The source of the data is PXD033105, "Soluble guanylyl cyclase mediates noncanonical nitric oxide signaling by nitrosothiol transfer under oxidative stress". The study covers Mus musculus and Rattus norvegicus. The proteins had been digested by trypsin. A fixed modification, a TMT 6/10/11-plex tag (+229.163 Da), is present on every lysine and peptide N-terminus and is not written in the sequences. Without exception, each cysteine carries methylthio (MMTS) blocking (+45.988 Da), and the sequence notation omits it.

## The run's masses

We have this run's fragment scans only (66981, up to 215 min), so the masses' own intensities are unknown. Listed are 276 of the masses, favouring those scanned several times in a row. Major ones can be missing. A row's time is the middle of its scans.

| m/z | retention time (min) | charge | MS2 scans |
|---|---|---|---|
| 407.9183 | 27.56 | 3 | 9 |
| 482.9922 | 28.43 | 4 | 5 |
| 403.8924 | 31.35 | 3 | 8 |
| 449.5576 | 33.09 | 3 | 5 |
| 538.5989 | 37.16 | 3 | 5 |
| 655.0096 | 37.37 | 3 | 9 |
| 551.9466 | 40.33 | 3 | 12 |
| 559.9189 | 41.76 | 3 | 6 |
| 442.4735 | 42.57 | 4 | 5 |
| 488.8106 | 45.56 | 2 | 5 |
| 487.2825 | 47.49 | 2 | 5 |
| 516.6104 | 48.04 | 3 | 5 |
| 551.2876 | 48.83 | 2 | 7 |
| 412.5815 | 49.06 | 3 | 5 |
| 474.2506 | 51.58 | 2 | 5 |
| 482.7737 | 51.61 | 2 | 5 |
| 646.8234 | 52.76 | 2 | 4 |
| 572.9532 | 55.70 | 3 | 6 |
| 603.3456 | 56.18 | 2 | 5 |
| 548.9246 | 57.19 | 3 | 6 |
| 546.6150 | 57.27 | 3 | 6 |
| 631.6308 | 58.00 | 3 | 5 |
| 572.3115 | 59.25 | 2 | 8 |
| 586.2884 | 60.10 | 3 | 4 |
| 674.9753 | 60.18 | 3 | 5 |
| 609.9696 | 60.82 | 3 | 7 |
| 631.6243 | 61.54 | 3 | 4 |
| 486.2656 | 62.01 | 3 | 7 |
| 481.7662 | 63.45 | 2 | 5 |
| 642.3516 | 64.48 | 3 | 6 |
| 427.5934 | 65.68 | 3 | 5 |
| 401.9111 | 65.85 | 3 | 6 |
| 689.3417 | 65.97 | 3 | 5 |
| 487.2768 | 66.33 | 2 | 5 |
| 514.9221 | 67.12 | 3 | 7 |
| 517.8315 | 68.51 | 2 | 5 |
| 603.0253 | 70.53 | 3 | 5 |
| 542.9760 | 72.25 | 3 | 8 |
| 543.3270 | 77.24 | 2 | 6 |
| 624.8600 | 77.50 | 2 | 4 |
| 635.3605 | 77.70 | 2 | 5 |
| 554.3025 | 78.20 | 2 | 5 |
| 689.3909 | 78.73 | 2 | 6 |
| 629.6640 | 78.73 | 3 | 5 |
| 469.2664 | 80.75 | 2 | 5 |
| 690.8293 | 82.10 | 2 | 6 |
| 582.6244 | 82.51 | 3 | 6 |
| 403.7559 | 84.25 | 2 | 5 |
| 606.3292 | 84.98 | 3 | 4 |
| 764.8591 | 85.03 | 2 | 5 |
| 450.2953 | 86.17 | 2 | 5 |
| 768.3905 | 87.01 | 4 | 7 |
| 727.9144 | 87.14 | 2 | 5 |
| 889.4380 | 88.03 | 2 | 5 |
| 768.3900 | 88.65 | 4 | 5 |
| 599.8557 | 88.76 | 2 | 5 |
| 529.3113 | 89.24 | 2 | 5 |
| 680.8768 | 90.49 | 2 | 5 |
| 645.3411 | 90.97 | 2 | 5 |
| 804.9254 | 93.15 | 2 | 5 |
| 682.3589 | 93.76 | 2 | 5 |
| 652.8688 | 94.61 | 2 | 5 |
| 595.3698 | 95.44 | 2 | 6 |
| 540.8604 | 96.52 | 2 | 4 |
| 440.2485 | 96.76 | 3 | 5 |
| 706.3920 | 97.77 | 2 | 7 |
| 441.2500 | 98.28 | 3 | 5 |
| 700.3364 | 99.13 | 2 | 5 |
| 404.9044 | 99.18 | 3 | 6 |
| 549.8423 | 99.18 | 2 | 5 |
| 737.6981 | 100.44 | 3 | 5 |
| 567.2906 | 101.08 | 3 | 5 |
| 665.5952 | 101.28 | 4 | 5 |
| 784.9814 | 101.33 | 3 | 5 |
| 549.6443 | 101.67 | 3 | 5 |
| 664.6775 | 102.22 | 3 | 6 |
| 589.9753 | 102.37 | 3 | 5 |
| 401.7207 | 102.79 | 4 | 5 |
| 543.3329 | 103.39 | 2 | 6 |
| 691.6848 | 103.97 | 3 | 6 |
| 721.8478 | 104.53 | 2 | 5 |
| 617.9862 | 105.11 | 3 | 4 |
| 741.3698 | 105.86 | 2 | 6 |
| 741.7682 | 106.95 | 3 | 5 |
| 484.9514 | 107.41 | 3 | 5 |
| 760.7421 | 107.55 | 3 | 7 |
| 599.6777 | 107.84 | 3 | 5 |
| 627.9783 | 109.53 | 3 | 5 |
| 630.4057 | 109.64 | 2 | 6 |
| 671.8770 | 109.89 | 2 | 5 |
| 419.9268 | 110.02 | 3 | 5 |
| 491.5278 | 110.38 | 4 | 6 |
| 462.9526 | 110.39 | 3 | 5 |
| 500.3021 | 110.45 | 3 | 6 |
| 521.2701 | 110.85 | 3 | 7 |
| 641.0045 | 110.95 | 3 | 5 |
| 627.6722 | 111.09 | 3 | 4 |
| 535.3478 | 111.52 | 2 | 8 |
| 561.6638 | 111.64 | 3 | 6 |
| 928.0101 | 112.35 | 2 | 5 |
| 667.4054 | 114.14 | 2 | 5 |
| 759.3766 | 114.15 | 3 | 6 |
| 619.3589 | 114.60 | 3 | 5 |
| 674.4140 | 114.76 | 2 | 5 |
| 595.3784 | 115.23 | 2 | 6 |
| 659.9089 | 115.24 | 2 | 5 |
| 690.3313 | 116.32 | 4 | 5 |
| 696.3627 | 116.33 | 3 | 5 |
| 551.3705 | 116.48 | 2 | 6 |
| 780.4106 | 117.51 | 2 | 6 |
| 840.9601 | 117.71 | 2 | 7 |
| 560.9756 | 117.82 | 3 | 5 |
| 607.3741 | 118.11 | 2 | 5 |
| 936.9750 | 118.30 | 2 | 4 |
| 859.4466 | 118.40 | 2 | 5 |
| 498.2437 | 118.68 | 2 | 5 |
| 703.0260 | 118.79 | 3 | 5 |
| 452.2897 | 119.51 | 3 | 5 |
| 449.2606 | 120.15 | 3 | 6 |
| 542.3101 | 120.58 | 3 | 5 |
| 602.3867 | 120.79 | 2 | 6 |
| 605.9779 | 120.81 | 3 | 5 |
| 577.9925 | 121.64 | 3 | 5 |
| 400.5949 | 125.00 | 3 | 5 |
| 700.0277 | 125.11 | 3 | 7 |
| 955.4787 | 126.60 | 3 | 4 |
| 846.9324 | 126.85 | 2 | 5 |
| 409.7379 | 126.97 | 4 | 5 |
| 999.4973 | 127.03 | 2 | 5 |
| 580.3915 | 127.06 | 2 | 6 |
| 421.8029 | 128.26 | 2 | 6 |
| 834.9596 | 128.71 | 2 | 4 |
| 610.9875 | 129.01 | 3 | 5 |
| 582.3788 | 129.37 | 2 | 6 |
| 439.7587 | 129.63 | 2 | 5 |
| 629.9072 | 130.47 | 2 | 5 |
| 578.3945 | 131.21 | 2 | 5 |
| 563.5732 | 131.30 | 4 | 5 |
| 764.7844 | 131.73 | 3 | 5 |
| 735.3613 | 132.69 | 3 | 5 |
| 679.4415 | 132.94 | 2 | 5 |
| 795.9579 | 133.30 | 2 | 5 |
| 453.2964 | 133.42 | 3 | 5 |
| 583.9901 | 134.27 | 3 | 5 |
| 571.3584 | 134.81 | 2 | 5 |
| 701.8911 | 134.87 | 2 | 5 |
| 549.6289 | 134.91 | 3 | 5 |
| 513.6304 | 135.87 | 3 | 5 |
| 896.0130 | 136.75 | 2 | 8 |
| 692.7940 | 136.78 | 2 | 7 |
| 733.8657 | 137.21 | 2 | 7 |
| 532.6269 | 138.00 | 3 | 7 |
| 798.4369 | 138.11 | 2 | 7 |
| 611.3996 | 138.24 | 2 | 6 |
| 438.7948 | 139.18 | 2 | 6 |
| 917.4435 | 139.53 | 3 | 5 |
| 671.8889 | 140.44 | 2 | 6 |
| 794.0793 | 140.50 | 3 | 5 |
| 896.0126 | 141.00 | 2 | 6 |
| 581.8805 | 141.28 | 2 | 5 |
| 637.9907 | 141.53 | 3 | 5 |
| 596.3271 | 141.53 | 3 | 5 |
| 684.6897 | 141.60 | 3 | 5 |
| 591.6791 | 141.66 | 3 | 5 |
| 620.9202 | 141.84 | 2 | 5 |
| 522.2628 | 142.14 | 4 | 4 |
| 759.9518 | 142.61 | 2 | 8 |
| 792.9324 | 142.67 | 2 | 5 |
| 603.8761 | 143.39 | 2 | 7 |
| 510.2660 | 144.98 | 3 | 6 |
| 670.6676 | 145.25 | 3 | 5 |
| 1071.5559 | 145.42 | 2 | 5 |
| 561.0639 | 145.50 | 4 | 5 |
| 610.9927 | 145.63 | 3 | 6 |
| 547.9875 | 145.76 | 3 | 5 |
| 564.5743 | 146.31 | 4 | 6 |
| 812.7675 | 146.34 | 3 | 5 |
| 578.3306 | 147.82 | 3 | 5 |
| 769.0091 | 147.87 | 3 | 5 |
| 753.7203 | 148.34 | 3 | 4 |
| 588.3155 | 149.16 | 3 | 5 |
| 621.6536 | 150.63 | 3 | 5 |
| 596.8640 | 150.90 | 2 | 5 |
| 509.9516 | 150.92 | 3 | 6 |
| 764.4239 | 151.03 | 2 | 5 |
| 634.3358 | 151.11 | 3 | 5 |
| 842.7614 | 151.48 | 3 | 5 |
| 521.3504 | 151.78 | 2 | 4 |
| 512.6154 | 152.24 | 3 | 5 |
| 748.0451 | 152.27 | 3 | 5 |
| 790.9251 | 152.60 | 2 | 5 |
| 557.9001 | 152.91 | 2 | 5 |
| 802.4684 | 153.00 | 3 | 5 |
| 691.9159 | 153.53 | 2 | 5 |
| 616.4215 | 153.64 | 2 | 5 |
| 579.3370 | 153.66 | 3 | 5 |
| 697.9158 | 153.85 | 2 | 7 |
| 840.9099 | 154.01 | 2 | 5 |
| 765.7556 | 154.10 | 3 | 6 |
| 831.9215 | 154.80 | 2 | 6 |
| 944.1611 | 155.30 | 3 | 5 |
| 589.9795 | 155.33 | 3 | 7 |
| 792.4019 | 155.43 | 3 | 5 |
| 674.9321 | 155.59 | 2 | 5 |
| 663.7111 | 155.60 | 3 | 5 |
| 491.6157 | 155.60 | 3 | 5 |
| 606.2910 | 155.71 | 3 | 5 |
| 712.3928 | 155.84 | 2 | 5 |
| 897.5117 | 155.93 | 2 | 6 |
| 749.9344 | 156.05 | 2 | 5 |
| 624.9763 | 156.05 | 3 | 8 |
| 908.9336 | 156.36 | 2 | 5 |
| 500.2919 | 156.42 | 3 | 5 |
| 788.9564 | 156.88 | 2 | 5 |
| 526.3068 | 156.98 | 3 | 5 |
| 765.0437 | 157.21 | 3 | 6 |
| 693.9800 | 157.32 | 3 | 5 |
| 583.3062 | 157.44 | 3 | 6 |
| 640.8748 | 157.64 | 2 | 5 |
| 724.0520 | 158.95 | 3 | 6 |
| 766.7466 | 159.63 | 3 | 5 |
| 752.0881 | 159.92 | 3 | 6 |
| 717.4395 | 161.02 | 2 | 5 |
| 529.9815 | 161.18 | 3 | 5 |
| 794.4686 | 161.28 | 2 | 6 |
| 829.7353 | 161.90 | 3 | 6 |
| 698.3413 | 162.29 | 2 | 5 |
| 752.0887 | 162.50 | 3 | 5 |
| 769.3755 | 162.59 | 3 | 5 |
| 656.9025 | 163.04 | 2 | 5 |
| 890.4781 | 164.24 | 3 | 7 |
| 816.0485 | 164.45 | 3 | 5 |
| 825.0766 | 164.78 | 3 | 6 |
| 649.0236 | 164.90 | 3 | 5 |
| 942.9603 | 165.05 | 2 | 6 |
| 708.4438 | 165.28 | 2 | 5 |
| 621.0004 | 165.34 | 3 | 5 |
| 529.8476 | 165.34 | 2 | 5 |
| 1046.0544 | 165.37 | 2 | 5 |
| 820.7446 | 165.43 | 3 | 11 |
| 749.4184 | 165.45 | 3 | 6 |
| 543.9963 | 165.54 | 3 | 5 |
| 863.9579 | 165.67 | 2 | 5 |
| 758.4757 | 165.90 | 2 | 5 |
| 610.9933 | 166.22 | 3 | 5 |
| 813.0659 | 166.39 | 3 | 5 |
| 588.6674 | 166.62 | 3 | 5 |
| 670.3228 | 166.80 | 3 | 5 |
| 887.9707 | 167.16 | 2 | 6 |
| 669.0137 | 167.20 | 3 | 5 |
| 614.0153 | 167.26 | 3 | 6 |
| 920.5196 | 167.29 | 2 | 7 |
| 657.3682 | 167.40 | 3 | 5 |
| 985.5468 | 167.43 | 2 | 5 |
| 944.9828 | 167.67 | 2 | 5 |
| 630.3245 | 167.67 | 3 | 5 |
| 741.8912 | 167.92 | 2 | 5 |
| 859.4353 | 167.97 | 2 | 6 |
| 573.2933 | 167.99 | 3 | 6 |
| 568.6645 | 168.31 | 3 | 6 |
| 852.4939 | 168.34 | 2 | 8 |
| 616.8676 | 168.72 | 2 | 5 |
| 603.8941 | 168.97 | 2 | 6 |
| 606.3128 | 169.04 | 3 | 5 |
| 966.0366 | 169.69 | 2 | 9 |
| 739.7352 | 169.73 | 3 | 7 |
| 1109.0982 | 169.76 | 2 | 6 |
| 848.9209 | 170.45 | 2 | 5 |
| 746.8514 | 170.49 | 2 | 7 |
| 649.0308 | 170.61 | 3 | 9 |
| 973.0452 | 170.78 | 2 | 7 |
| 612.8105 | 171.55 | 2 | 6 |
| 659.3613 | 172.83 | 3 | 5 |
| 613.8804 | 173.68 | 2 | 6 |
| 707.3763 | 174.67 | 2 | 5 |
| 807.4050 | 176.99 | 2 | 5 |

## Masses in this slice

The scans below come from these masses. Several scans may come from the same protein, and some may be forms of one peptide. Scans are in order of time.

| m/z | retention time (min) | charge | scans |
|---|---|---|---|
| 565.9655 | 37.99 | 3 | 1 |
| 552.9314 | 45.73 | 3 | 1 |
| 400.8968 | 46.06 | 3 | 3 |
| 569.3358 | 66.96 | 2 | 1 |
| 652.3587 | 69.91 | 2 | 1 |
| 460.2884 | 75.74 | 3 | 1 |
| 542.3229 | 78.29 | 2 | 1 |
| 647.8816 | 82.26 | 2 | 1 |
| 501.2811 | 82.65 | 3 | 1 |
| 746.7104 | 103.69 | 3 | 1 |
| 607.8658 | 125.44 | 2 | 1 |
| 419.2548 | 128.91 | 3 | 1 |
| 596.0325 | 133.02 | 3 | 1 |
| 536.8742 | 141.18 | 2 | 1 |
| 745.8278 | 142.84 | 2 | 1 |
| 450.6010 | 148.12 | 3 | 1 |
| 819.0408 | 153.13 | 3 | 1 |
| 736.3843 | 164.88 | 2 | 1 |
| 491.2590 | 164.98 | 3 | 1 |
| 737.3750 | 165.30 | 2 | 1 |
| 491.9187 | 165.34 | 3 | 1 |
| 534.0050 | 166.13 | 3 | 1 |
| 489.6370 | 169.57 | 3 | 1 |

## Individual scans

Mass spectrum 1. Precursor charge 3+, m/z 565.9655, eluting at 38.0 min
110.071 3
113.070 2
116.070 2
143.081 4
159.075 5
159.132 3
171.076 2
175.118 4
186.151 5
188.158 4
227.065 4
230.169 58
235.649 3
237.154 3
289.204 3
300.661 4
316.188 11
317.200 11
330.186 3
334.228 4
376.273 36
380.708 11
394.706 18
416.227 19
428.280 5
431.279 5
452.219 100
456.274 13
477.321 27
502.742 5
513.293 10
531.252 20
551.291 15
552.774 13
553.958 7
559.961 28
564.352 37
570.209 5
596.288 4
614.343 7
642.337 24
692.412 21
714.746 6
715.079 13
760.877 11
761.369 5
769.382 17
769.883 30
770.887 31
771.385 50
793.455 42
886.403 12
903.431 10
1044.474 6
Candidates, best first:
  SRGEEDTGASTK	secure
Peak labels: 159.075: int TG | 230.169: whole tag | 237.154: b(2)^2 | 289.204: a(1) | 317.200: b(1) | 330.186: b(4)^2 | 376.273: y(1) | 394.706: b(5)^2 | 452.219: b(6)^2 | 456.274: b(2)-17 | 477.321: y(2) | 502.742: b(7)^2 | 513.293: b(3)-17 | 531.252: b(8)^2 | 559.961: precursor-18^3 | 564.352: y(3) | 642.337: b(4)-17 | 692.412: y(5) | 771.385: b(5)-17 | 793.455: y(6) | 886.403: b(6)-17 | 903.431: b(6) | 1044.474: b(8)-17

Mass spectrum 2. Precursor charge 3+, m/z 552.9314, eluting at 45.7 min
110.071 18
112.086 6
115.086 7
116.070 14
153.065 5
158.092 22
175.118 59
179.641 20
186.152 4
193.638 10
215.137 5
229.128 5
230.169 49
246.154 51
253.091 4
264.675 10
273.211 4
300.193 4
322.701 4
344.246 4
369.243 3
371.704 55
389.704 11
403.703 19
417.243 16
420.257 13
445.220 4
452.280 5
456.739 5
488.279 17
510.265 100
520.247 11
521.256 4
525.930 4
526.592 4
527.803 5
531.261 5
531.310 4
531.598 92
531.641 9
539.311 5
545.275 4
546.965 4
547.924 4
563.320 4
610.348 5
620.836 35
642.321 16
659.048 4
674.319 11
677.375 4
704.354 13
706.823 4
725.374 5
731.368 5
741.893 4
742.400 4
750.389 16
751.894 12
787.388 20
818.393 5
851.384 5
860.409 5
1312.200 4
Candidates, best first:
  RM[Oxidation]SADM[Oxidation]SEIEAR	secure
Peak labels: 112.086: imm(R-17) | 158.092: y(1)-17 | 175.118: y(1) | 193.638: b(1)^2 | 229.128: y(2)-17 | 230.169: whole tag | 246.154: y(2) | 403.703: b(5)^2 | 488.279: y(4) | 531.598: precursor-64^3 | 704.354: y(6) | 742.400: b(5)-64 | 787.388: y(7)-64 | 851.384: y(7)

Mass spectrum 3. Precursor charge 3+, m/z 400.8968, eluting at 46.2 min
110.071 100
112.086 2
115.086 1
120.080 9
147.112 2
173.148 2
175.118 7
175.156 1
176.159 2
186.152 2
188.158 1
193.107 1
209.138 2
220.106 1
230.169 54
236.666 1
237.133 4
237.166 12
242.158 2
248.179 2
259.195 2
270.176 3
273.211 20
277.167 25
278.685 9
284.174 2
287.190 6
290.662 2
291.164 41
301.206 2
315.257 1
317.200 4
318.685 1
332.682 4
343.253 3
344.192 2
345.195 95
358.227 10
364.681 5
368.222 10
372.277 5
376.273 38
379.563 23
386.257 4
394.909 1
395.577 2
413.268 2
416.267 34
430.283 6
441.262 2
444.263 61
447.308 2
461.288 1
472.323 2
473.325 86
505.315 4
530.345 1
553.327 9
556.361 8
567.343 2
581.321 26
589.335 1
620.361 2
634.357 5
Candidates, best first: not identified

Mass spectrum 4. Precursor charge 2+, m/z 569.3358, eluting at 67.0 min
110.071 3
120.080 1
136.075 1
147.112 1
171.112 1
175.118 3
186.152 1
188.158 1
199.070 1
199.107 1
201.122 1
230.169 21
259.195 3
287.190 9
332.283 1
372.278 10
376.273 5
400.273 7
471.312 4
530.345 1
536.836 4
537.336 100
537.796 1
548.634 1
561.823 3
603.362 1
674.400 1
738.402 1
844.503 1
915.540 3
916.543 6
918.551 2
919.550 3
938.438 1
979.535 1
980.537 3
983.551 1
Candidates, best first:
  GIASGM[Oxidation]K	probable
Peak labels: 230.169: whole tag | 259.195: a(1) | 287.190: b(1) | 372.278: a(2) | 376.273: y(1) | 400.273: b(2) | 471.312: b(3) | 537.336: precursor-64^2 | 603.362: y(4)-64 | 674.400: y(5)-64 | 738.402: y(5)

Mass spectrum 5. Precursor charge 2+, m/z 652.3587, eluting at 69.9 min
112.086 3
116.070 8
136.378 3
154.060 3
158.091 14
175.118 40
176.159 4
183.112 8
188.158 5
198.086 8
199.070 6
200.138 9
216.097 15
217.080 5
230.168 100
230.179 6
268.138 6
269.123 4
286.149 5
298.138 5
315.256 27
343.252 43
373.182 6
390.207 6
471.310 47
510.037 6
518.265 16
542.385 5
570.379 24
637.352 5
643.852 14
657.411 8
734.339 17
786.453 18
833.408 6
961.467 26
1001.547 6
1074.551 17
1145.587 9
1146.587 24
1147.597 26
Candidates, best first:
  LQVSEQSQR	secure
Peak labels: 112.086: imm(R-17) | 158.091: y(1)-17 | 175.118: y(1) | 198.086: int QS-18 | 199.070: int SE-18 | 216.097: int QS | 217.080: int SE | 230.168: whole tag | 286.149: y(2)-17 | 315.256: a(1) | 343.252: b(1) | 373.182: y(3)-17 | 390.207: y(3) | 471.310: b(2) | 518.265: y(4) | 542.385: a(3) | 570.379: b(3) | 643.852: precursor-17^2 | 657.411: b(4) | 734.339: y(6) | 786.453: b(5) | 833.408: y(7) | 961.467: y(8) | 1001.547: b(7)

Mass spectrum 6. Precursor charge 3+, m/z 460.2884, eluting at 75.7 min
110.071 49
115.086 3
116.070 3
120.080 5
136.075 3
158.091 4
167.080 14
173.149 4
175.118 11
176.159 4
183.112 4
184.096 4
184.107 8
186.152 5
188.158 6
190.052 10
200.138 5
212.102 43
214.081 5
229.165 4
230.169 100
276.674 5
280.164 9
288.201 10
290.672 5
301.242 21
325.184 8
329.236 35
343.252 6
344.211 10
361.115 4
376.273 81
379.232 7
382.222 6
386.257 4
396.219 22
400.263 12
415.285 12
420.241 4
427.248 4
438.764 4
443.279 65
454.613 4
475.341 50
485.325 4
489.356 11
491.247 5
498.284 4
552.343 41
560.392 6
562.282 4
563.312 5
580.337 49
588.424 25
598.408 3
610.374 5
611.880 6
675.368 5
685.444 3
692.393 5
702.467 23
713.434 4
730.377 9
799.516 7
Candidates, best first:
  VNHPNIVK	secure
Peak labels: 110.071: imm(H) | 184.107: int PN-28 | 212.102: int PN | 230.169: whole tag | 290.672: b(3)^2 | 301.242: a(1) | 325.184: int PNI | 329.236: b(1) | 376.273: y(1) | 396.219: b(5)^2 | 400.263: y(5)^2 | 415.285: a(2) | 443.279: b(2) | 454.613: precursor-17^3 | 475.341: y(2) | 552.343: a(3) | 563.312: b(3)-17 | 580.337: b(3) | 588.424: y(3) | 685.444: y(4)-17 | 702.467: y(4) | 799.516: y(5)

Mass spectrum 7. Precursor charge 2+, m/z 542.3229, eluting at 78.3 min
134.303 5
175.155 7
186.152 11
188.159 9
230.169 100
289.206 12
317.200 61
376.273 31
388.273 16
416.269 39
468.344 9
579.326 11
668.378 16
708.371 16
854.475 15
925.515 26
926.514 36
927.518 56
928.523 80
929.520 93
Candidates, best first: no peptide assigned

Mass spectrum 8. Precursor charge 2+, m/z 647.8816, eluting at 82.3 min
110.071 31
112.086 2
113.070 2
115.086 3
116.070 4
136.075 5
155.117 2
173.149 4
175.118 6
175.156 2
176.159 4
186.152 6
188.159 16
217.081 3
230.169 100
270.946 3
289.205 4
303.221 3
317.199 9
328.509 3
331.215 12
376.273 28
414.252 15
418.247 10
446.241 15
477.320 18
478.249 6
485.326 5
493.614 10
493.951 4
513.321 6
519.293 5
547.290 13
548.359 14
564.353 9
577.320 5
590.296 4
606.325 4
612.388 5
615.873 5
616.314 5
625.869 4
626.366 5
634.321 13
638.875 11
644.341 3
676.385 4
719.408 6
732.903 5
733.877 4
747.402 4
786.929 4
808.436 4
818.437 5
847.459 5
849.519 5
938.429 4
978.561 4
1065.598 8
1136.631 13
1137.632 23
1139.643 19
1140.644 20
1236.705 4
Candidates, best first:
  SETSLATK	secure
Peak labels: 230.169: whole tag | 289.205: a(1) | 317.199: b(1) | 376.273: y(1) | 418.247: a(2) | 446.241: b(2) | 477.320: y(2) | 519.293: a(3) | 547.290: b(3) | 548.359: y(3) | 606.325: a(4) | 616.314: b(4)-18 | 634.321: b(4) | 638.875: precursor-18^2 | 719.408: a(5) | 747.402: b(5) | 818.437: b(6) | 849.519: y(6) | 978.561: y(7)

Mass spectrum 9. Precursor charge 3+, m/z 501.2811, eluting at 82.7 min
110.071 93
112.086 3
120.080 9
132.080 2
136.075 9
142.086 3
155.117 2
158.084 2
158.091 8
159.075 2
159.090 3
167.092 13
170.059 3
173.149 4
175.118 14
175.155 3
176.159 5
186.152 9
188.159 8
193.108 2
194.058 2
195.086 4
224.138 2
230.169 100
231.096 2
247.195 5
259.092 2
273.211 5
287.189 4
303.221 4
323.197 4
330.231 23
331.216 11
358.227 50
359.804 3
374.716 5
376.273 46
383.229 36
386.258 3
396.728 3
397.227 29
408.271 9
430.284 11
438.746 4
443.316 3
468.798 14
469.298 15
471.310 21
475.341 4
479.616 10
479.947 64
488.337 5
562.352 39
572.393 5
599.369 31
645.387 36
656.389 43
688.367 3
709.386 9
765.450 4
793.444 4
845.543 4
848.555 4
Candidates, best first:
  QLQGHM[Oxidation]WK	secure
Peak labels: 110.071: imm(H) | 159.090: imm(W) | 167.092: int GH-28 | 195.086: int GH | 230.169: whole tag | 330.231: a(1) | 358.227: b(1) | 376.273: y(1) | 397.227: b(5)^2 | 443.316: a(2) | 471.310: b(2) | 479.947: precursor-64^3 | 562.352: y(2) | 599.369: b(3) | 645.387: y(3)-64 | 656.389: b(4) | 709.386: y(3) | 765.450: a(5) | 793.444: b(5)

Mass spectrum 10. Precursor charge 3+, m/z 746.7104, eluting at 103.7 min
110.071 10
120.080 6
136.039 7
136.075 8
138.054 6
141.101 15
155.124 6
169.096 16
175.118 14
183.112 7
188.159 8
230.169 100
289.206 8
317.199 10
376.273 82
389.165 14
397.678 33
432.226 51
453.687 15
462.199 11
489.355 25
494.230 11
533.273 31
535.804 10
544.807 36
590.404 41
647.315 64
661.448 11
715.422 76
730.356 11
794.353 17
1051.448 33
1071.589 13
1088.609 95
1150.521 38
Candidates, best first:
  SDTNM[Oxidation]EQVPATNDTIK	secure
Peak labels: 141.101: int PA-28 | 169.096: int PA | 230.169: whole tag | 289.206: a(1) | 317.199: b(1) | 376.273: y(1) | 432.226: b(2) | 489.355: y(2) | 533.273: b(3) | 535.804: y(8)-18^2 | 544.807: y(8)^2 | 590.404: y(3) | 647.315: b(4) | 730.356: b(5)-64 | 794.353: b(5) | 1051.448: b(7) | 1071.589: y(8)-17 | 1088.609: y(8) | 1150.521: b(8)

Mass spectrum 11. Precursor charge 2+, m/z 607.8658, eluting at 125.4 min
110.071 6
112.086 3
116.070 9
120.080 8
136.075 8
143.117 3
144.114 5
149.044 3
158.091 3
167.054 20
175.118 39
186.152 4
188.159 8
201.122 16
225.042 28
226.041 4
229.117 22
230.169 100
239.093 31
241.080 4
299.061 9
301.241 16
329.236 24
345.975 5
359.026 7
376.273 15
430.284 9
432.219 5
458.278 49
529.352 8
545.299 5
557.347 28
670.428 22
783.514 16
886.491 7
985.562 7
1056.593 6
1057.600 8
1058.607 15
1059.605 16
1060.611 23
Candidates, best first:
  VEVIIQER	secure
Peak labels: 112.086: imm(R-17) | 158.091: y(1)-17 | 175.118: y(1) | 230.169: whole tag | 301.241: a(1) | 329.236: b(1) | 430.284: a(2) | 432.219: y(3) | 458.278: b(2) | 529.352: a(3) | 545.299: y(4) | 557.347: b(3) | 670.428: b(4) | 783.514: b(5) | 886.491: y(7)

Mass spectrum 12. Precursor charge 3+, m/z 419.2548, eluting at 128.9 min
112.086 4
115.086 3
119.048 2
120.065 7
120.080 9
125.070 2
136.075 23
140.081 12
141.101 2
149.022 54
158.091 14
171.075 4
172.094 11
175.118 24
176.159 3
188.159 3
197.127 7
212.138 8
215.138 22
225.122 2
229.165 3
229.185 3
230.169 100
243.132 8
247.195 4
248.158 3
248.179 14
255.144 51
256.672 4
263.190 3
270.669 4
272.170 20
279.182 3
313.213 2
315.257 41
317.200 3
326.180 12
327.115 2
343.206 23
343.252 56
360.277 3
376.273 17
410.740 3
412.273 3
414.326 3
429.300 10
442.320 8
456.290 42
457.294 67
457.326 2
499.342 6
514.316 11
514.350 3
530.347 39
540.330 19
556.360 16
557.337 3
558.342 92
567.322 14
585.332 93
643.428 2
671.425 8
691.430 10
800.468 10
Candidates, best first:
  INTIEIAPR	secure
Peak labels: 112.086: imm(R-17) | 158.091: y(1)-17 | 175.118: y(1) | 197.127: int TI-18 | 215.138: int TI | 225.122: int IE-18 | 230.169: whole tag | 243.132: int IE | 255.144: y(2)-17 | 272.170: y(2) | 315.257: a(1) | 326.180: y(3)-17 | 343.206: y(3) | 343.252: b(1) | 429.300: a(2) | 456.290: y(4) | 457.294: b(2) | 530.347: a(3) | 540.330: b(3)-18 | 558.342: b(3) | 567.322: y(5)-18 | 585.332: y(5) | 643.428: a(4) | 671.425: b(4) | 800.468: b(5)

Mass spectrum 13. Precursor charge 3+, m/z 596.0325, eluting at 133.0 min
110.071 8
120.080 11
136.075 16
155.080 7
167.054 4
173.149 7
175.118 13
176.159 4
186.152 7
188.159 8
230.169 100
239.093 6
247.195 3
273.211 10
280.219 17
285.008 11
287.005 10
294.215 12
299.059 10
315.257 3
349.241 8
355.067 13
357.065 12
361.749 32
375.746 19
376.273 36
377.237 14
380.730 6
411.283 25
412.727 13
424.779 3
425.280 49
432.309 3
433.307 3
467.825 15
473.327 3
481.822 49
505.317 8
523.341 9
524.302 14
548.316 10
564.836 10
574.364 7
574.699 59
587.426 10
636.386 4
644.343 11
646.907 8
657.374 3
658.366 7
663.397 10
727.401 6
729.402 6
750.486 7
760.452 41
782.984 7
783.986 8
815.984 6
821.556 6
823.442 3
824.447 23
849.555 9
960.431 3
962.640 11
Candidates, best first:
  KYVIPGM[Oxidation]FK	secure
Peak labels: 120.080: imm(F) | 136.075: imm(Y) | 230.169: whole tag | 294.215: b(1)^2 | 375.746: b(2)^2 | 376.273: y(1) | 380.730: y(5)-64^2 | 412.727: y(5)^2 | 425.280: b(3)^2 | 481.822: b(4)^2 | 523.341: y(2) | 574.699: precursor-64^3 | 587.426: b(1) | 663.397: y(4)-64 | 727.401: y(4) | 750.486: b(2) | 760.452: y(5)-64 | 821.556: a(3) | 824.447: y(5) | 849.555: b(3) | 962.640: b(4)

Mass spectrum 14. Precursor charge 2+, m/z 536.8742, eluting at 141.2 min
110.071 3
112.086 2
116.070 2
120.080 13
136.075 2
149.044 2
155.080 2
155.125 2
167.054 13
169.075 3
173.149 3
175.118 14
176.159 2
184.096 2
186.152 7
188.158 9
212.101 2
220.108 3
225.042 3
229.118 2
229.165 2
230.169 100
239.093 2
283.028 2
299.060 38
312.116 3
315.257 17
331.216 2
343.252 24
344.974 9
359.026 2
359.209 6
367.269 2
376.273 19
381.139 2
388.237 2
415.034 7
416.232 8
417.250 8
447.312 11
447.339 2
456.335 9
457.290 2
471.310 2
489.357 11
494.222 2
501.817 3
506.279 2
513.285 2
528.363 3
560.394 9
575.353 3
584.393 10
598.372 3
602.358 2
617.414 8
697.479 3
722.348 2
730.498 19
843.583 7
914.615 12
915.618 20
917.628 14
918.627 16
Candidates, best first: none found

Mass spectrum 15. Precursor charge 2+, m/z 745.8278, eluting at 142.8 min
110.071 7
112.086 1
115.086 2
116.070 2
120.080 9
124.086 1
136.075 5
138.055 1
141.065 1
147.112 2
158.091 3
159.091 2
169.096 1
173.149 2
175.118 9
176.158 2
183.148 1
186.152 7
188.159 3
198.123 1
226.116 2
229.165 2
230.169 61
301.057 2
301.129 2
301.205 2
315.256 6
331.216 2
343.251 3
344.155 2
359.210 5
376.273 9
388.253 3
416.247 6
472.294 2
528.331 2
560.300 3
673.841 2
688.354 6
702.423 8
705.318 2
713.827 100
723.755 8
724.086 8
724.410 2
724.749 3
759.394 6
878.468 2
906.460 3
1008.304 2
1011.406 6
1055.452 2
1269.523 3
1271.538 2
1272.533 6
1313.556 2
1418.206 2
Candidates, best first:
  WGSQAFCNM[Oxidation]R	probable
Peak labels: 112.086: imm(R-17) | 120.080: imm(F) | 158.091: y(1)-17 | 159.091: imm(W) | 175.118: y(1) | 230.169: whole tag | 388.253: a(1) | 416.247: b(1) | 560.300: b(3) | 688.354: b(4) | 713.827: precursor-64^2 | 759.394: b(5) | 878.468: a(6) | 906.460: b(6) | 1011.406: y(9)-64 | 1055.452: b(7)

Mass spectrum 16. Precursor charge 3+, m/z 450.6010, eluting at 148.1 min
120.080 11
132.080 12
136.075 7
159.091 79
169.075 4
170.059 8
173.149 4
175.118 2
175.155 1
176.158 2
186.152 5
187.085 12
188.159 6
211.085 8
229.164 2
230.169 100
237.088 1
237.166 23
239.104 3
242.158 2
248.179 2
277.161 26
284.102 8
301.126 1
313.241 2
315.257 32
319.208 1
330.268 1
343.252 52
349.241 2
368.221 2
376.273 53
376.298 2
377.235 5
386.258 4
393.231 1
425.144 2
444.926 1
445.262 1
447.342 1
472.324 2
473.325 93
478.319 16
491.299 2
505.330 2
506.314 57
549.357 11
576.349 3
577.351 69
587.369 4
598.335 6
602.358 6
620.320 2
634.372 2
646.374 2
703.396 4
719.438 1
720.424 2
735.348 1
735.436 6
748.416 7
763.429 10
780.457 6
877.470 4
Candidates, best first:
  LYAWNPK	secure
Peak labels: 136.075: imm(Y) | 159.091: imm(W) | 230.169: whole tag | 237.166: y(2)^2 | 301.126: int WN | 315.257: a(1) | 343.252: b(1) | 376.273: y(1) | 444.926: precursor-17^3 | 445.262: precursor-17^3+i | 473.325: y(2) | 478.319: a(2) | 506.314: b(2) | 549.357: a(3) | 577.351: b(3) | 587.369: y(3) | 735.436: a(4) | 763.429: b(4) | 877.470: b(5)

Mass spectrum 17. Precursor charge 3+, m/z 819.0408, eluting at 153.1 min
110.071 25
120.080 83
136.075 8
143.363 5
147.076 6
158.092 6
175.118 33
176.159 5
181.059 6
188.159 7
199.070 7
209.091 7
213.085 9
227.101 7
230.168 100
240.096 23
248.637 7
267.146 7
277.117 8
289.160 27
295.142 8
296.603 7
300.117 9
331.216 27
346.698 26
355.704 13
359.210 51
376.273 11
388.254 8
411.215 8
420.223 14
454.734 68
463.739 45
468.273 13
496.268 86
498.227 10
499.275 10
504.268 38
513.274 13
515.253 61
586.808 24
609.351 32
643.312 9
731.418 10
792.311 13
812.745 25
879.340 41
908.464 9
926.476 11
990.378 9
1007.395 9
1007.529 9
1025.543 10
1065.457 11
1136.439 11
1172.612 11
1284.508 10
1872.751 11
Candidates, best first:
  EHLTESVFFEQSCQPENR	secure
Peak labels: 110.071: imm(H) | 120.080: imm(F) | 158.092: y(1)-17 | 175.118: y(1) | 209.091: int PE-18 | 227.101: int PE | 230.168: whole tag | 248.637: b(2)^2 | 267.146: int FF-28 | 277.117: int FE | 289.160: y(2) | 295.142: int FF | 331.216: a(1) | 346.698: b(4)-18^2 | 355.704: b(4)^2 | 359.210: b(1) | 411.215: b(5)-18^2 | 420.223: b(5)^2 | 454.734: b(6)-18^2 | 463.739: b(6)^2 | 468.273: a(2) | 496.268: b(2) | 498.227: y(4)-17 | 504.268: b(7)-18^2 | 513.274: b(7)^2 | 515.253: y(4) | 586.808: b(8)^2 | 609.351: b(3) | 643.312: y(5) | 792.311: y(6) | 879.340: y(7) | 908.464: b(6)-18 | 926.476: b(6) | 990.378: y(8)-17 | 1007.395: y(8) | 1007.529: b(7)-18 | 1025.543: b(7) | 1136.439: y(9) | 1172.612: b(8)

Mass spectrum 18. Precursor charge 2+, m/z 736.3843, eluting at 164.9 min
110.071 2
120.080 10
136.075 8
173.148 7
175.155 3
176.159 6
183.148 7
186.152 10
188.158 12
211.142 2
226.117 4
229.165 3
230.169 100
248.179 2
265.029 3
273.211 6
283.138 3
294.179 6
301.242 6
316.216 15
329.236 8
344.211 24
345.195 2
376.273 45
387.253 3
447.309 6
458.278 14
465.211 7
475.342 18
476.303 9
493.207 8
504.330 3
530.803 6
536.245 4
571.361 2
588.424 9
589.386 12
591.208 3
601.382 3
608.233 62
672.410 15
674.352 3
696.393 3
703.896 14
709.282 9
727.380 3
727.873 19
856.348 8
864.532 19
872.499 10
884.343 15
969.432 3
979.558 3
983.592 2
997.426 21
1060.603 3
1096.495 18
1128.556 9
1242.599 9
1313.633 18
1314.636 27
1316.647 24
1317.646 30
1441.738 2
Candidates, best first:
  NCDEFLVK	secure
Peak labels: 120.080: imm(F) | 230.169: whole tag | 265.029: int CD | 316.216: a(1) | 344.211: b(1) | 376.273: y(1) | 465.211: a(2) | 475.342: y(2) | 493.207: b(2) | 588.424: y(3) | 591.208: b(3)-17 | 608.233: b(3) | 727.380: precursor-18^2 | 727.873: precursor-17^2 | 856.348: a(5) | 864.532: y(5) | 884.343: b(5) | 969.432: a(6) | 979.558: y(6) | 997.426: b(6) | 1096.495: b(7) | 1128.556: y(7)

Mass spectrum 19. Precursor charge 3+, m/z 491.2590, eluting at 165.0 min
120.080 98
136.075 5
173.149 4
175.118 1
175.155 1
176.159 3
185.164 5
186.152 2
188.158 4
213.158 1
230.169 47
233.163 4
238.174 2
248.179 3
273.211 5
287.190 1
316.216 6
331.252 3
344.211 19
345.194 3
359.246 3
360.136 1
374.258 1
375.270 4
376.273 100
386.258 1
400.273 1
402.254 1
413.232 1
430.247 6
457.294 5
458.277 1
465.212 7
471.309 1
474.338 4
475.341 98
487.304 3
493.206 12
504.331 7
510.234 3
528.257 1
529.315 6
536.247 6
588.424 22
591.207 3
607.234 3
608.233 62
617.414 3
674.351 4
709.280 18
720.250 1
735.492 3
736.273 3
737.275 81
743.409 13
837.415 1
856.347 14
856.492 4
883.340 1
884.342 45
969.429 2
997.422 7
The same neutral mass as scan 18, at another charge and at about the same time. Shared peaks include that scan's b(1), b(2), b(3), b(5), b(6), y(1), y(2) and y(3).
Candidates, best first:
  NCDEFLVK	secure
Peak labels: 120.080: imm(F) | 185.164: int LV-28 | 213.158: int LV | 230.169: whole tag | 238.174: y(2)^2 | 316.216: a(1) | 344.211: b(1) | 359.246: y(1)-17 | 376.273: y(1) | 465.212: a(2) | 475.341: y(2) | 493.206: b(2) | 588.424: y(3) | 591.207: b(3)-17 | 608.233: b(3) | 709.280: a(4) | 720.250: b(4)-17 | 735.492: y(4) | 737.275: b(4) | 856.347: a(5) | 884.342: b(5) | 969.429: a(6) | 997.422: b(6)

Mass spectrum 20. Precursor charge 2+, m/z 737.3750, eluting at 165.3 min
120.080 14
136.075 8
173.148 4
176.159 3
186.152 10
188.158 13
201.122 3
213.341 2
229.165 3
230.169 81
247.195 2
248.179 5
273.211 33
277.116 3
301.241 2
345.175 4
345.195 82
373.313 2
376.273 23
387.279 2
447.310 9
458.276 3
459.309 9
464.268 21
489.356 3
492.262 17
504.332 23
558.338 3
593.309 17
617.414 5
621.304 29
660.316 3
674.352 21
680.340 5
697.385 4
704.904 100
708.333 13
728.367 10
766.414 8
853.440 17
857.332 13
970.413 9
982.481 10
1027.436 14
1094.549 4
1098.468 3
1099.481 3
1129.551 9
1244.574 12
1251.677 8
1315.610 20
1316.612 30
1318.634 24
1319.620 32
Candidates, best first:
  DFESCLGAK	secure
Peak labels: 120.080: imm(F) | 230.169: whole tag | 277.116: int FE | 345.195: b(1) | 376.273: y(1) | 447.310: y(2) | 464.268: a(2) | 492.262: b(2) | 504.332: y(3) | 593.309: a(3) | 617.414: y(4) | 621.304: b(3) | 680.340: a(4) | 708.333: b(4) | 728.367: precursor-18^2 | 766.414: y(5) | 853.440: y(6) | 857.332: b(5) | 970.413: b(6) | 982.481: y(7) | 1027.436: b(7) | 1098.468: b(8) | 1099.481: b(8)+i | 1129.551: y(8)

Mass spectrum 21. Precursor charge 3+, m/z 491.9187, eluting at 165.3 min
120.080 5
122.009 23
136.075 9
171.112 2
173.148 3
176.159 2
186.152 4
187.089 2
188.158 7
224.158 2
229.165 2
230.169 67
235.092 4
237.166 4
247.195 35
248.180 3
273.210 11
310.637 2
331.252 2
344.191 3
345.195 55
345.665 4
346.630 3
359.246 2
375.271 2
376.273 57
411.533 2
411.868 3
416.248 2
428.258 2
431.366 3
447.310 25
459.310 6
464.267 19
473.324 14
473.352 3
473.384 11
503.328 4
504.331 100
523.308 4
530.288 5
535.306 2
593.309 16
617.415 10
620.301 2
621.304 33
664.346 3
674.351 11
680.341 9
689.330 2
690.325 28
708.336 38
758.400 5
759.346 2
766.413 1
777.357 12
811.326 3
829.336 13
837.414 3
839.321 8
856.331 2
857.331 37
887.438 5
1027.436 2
The same neutral mass as scan 20, in a different charge state and at about the same time. Recurring here: that scan's b(4), b(5), b(7), y(1), y(2), y(3), y(4) and y(5).
Candidates, best first:
  DFESCLGAK	secure
Peak labels: 120.080: imm(F) | 171.112: int LG | 224.158: y(2)^2 | 230.169: whole tag | 345.195: b(1) | 359.246: y(1)-17 | 376.273: y(1) | 447.310: y(2) | 464.267: a(2) | 504.331: y(3) | 593.309: a(3) | 617.415: y(4) | 621.304: b(3) | 680.341: a(4) | 690.325: b(4)-18 | 708.336: b(4) | 766.413: y(5) | 829.336: a(5) | 839.321: b(5)-18 | 857.331: b(5) | 1027.436: b(7)

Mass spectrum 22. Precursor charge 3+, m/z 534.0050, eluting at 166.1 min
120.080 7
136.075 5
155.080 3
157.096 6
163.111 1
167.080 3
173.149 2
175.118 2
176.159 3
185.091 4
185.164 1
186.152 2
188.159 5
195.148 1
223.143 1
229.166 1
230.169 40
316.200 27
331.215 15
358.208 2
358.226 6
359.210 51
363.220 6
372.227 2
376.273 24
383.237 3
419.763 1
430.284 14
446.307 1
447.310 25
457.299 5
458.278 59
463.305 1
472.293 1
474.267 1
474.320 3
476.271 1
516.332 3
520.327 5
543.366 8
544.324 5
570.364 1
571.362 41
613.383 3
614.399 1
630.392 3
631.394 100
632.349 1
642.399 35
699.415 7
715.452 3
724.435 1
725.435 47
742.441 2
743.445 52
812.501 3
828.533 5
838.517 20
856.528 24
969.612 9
Candidates, best first:
  EVIATLLPSAK	secure
Peak labels: 157.096: int PS-28 | 167.080: int PS-18 | 185.091: int PS | 230.169: whole tag | 316.200: y(4)^2 | 331.215: a(1) | 359.210: b(1) | 376.273: y(1) | 430.284: a(2) | 447.310: y(2) | 458.278: b(2) | 516.332: y(3)-18 | 543.366: a(3) | 571.362: b(3) | 613.383: y(4)-18 | 614.399: a(4) | 631.394: y(4) | 642.399: b(4) | 715.452: a(5) | 725.435: b(5)-18 | 743.445: b(5) | 828.533: a(6) | 838.517: b(6)-18 | 856.528: b(6) | 969.612: b(7)

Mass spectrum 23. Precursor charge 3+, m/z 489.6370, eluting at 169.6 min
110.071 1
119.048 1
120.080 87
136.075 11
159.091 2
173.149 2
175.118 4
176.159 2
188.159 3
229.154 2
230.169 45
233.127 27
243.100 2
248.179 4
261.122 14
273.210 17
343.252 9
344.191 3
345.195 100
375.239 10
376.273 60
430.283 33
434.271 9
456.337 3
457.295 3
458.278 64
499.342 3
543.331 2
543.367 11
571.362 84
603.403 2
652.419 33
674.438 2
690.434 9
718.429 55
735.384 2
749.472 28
Candidates, best first:
  DILFPYIK	secure
Peak labels: 120.080: imm(F) | 136.075: imm(Y) | 230.169: whole tag | 233.127: int PY-28 | 261.122: int PY | 345.195: b(1) | 375.239: y(4)^2 | 376.273: y(1) | 430.283: a(2) | 458.278: b(2) | 543.367: a(3) | 571.362: b(3) | 652.419: y(3) | 690.434: a(4) | 718.429: b(4) | 749.472: y(4)

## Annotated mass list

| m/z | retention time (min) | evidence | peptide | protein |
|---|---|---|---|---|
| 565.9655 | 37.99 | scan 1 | SRGEEDTGASTK | Nsrp1 |
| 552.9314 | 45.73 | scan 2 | RM[Oxidation]SADM[Oxidation]SEIEAR | Map3k7 |
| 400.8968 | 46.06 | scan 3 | unknown | - |
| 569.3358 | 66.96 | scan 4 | GIASGM[Oxidation]K | Epha6 (or a close relative) |
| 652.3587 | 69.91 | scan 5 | LQVSEQSQR | Mospd1 |
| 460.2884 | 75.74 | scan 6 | VNHPNIVK | Map3k7 |
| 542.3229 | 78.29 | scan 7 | unknown | - |
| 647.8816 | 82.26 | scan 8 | SETSLATK | Nsrp1 |
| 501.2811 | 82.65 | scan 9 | QLQGHM[Oxidation]WK | Enoph1 |
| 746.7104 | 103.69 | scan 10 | SDTNM[Oxidation]EQVPATNDTIK | Map3k7 |
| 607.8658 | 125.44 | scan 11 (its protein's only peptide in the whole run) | VEVIIQER | Ccdc174 (rests on one peptide) |
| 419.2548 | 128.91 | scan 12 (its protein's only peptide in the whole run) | INTIEIAPR | Mrpl21 (rests on one peptide) |
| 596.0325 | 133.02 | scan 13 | KYVIPGM[Oxidation]FK | Aco1 |
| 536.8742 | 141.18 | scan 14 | unknown | - |
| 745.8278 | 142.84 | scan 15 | WGSQAFCNM[Oxidation]R | Aco1 |
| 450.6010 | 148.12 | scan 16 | LYAWNPK | Aco1 |
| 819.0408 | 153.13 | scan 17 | EHLTESVFFEQSCQPENR | Mospd1 |
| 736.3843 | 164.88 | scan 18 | NCDEFLVK | Aco1 |
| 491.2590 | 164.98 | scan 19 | NCDEFLVK | Aco1 |
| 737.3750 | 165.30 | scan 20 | DFESCLGAK | Aco1 |
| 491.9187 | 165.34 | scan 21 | DFESCLGAK | Aco1 |
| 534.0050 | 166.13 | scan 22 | EVIATLLPSAK | Mospd1 |
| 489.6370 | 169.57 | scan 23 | DILFPYIK | Enoph1 |

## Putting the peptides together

- Scans 1 and 8: 2 peptides of Nuclear speckle splicing regulatory protein 1 (Nsrp1, Q4FZU3, Rattus norvegicus). These scans cover residues 265-276 and 481-488 of its 547 residues.
- Scans 2, 6 and 10: 3 peptides of Mitogen-activated protein kinase kinase kinase 7 (Map3k7, P0C8E4, Rattus norvegicus). These scans cover residues 84-91, 331-346 and 387-398 of its 606 residues.
- Scans 5, 17 and 22: 3 peptides of Motile sperm domain-containing protein 1 (Mospd1, Q5RJS6, Rattus norvegicus). These scans cover residues 97-105, 112-122 and 135-152 of its 213 residues.
- Scans 9 and 23: 2 peptides of Enolase-phosphatase E1 (Enoph1, Q5PPH0, Rattus norvegicus). These scans cover residues 29-36 and 109-116 of its 261 residues.
- Scans 13, 15, 16, 18, 19, 20 and 21: 5 peptides of Cytoplasmic aconitate hydratase (Aco1, Q63270, Rattus norvegicus). These scans cover residues 49-56, 159-168, 388-396, 602-610 and 633-639 of its 889 residues.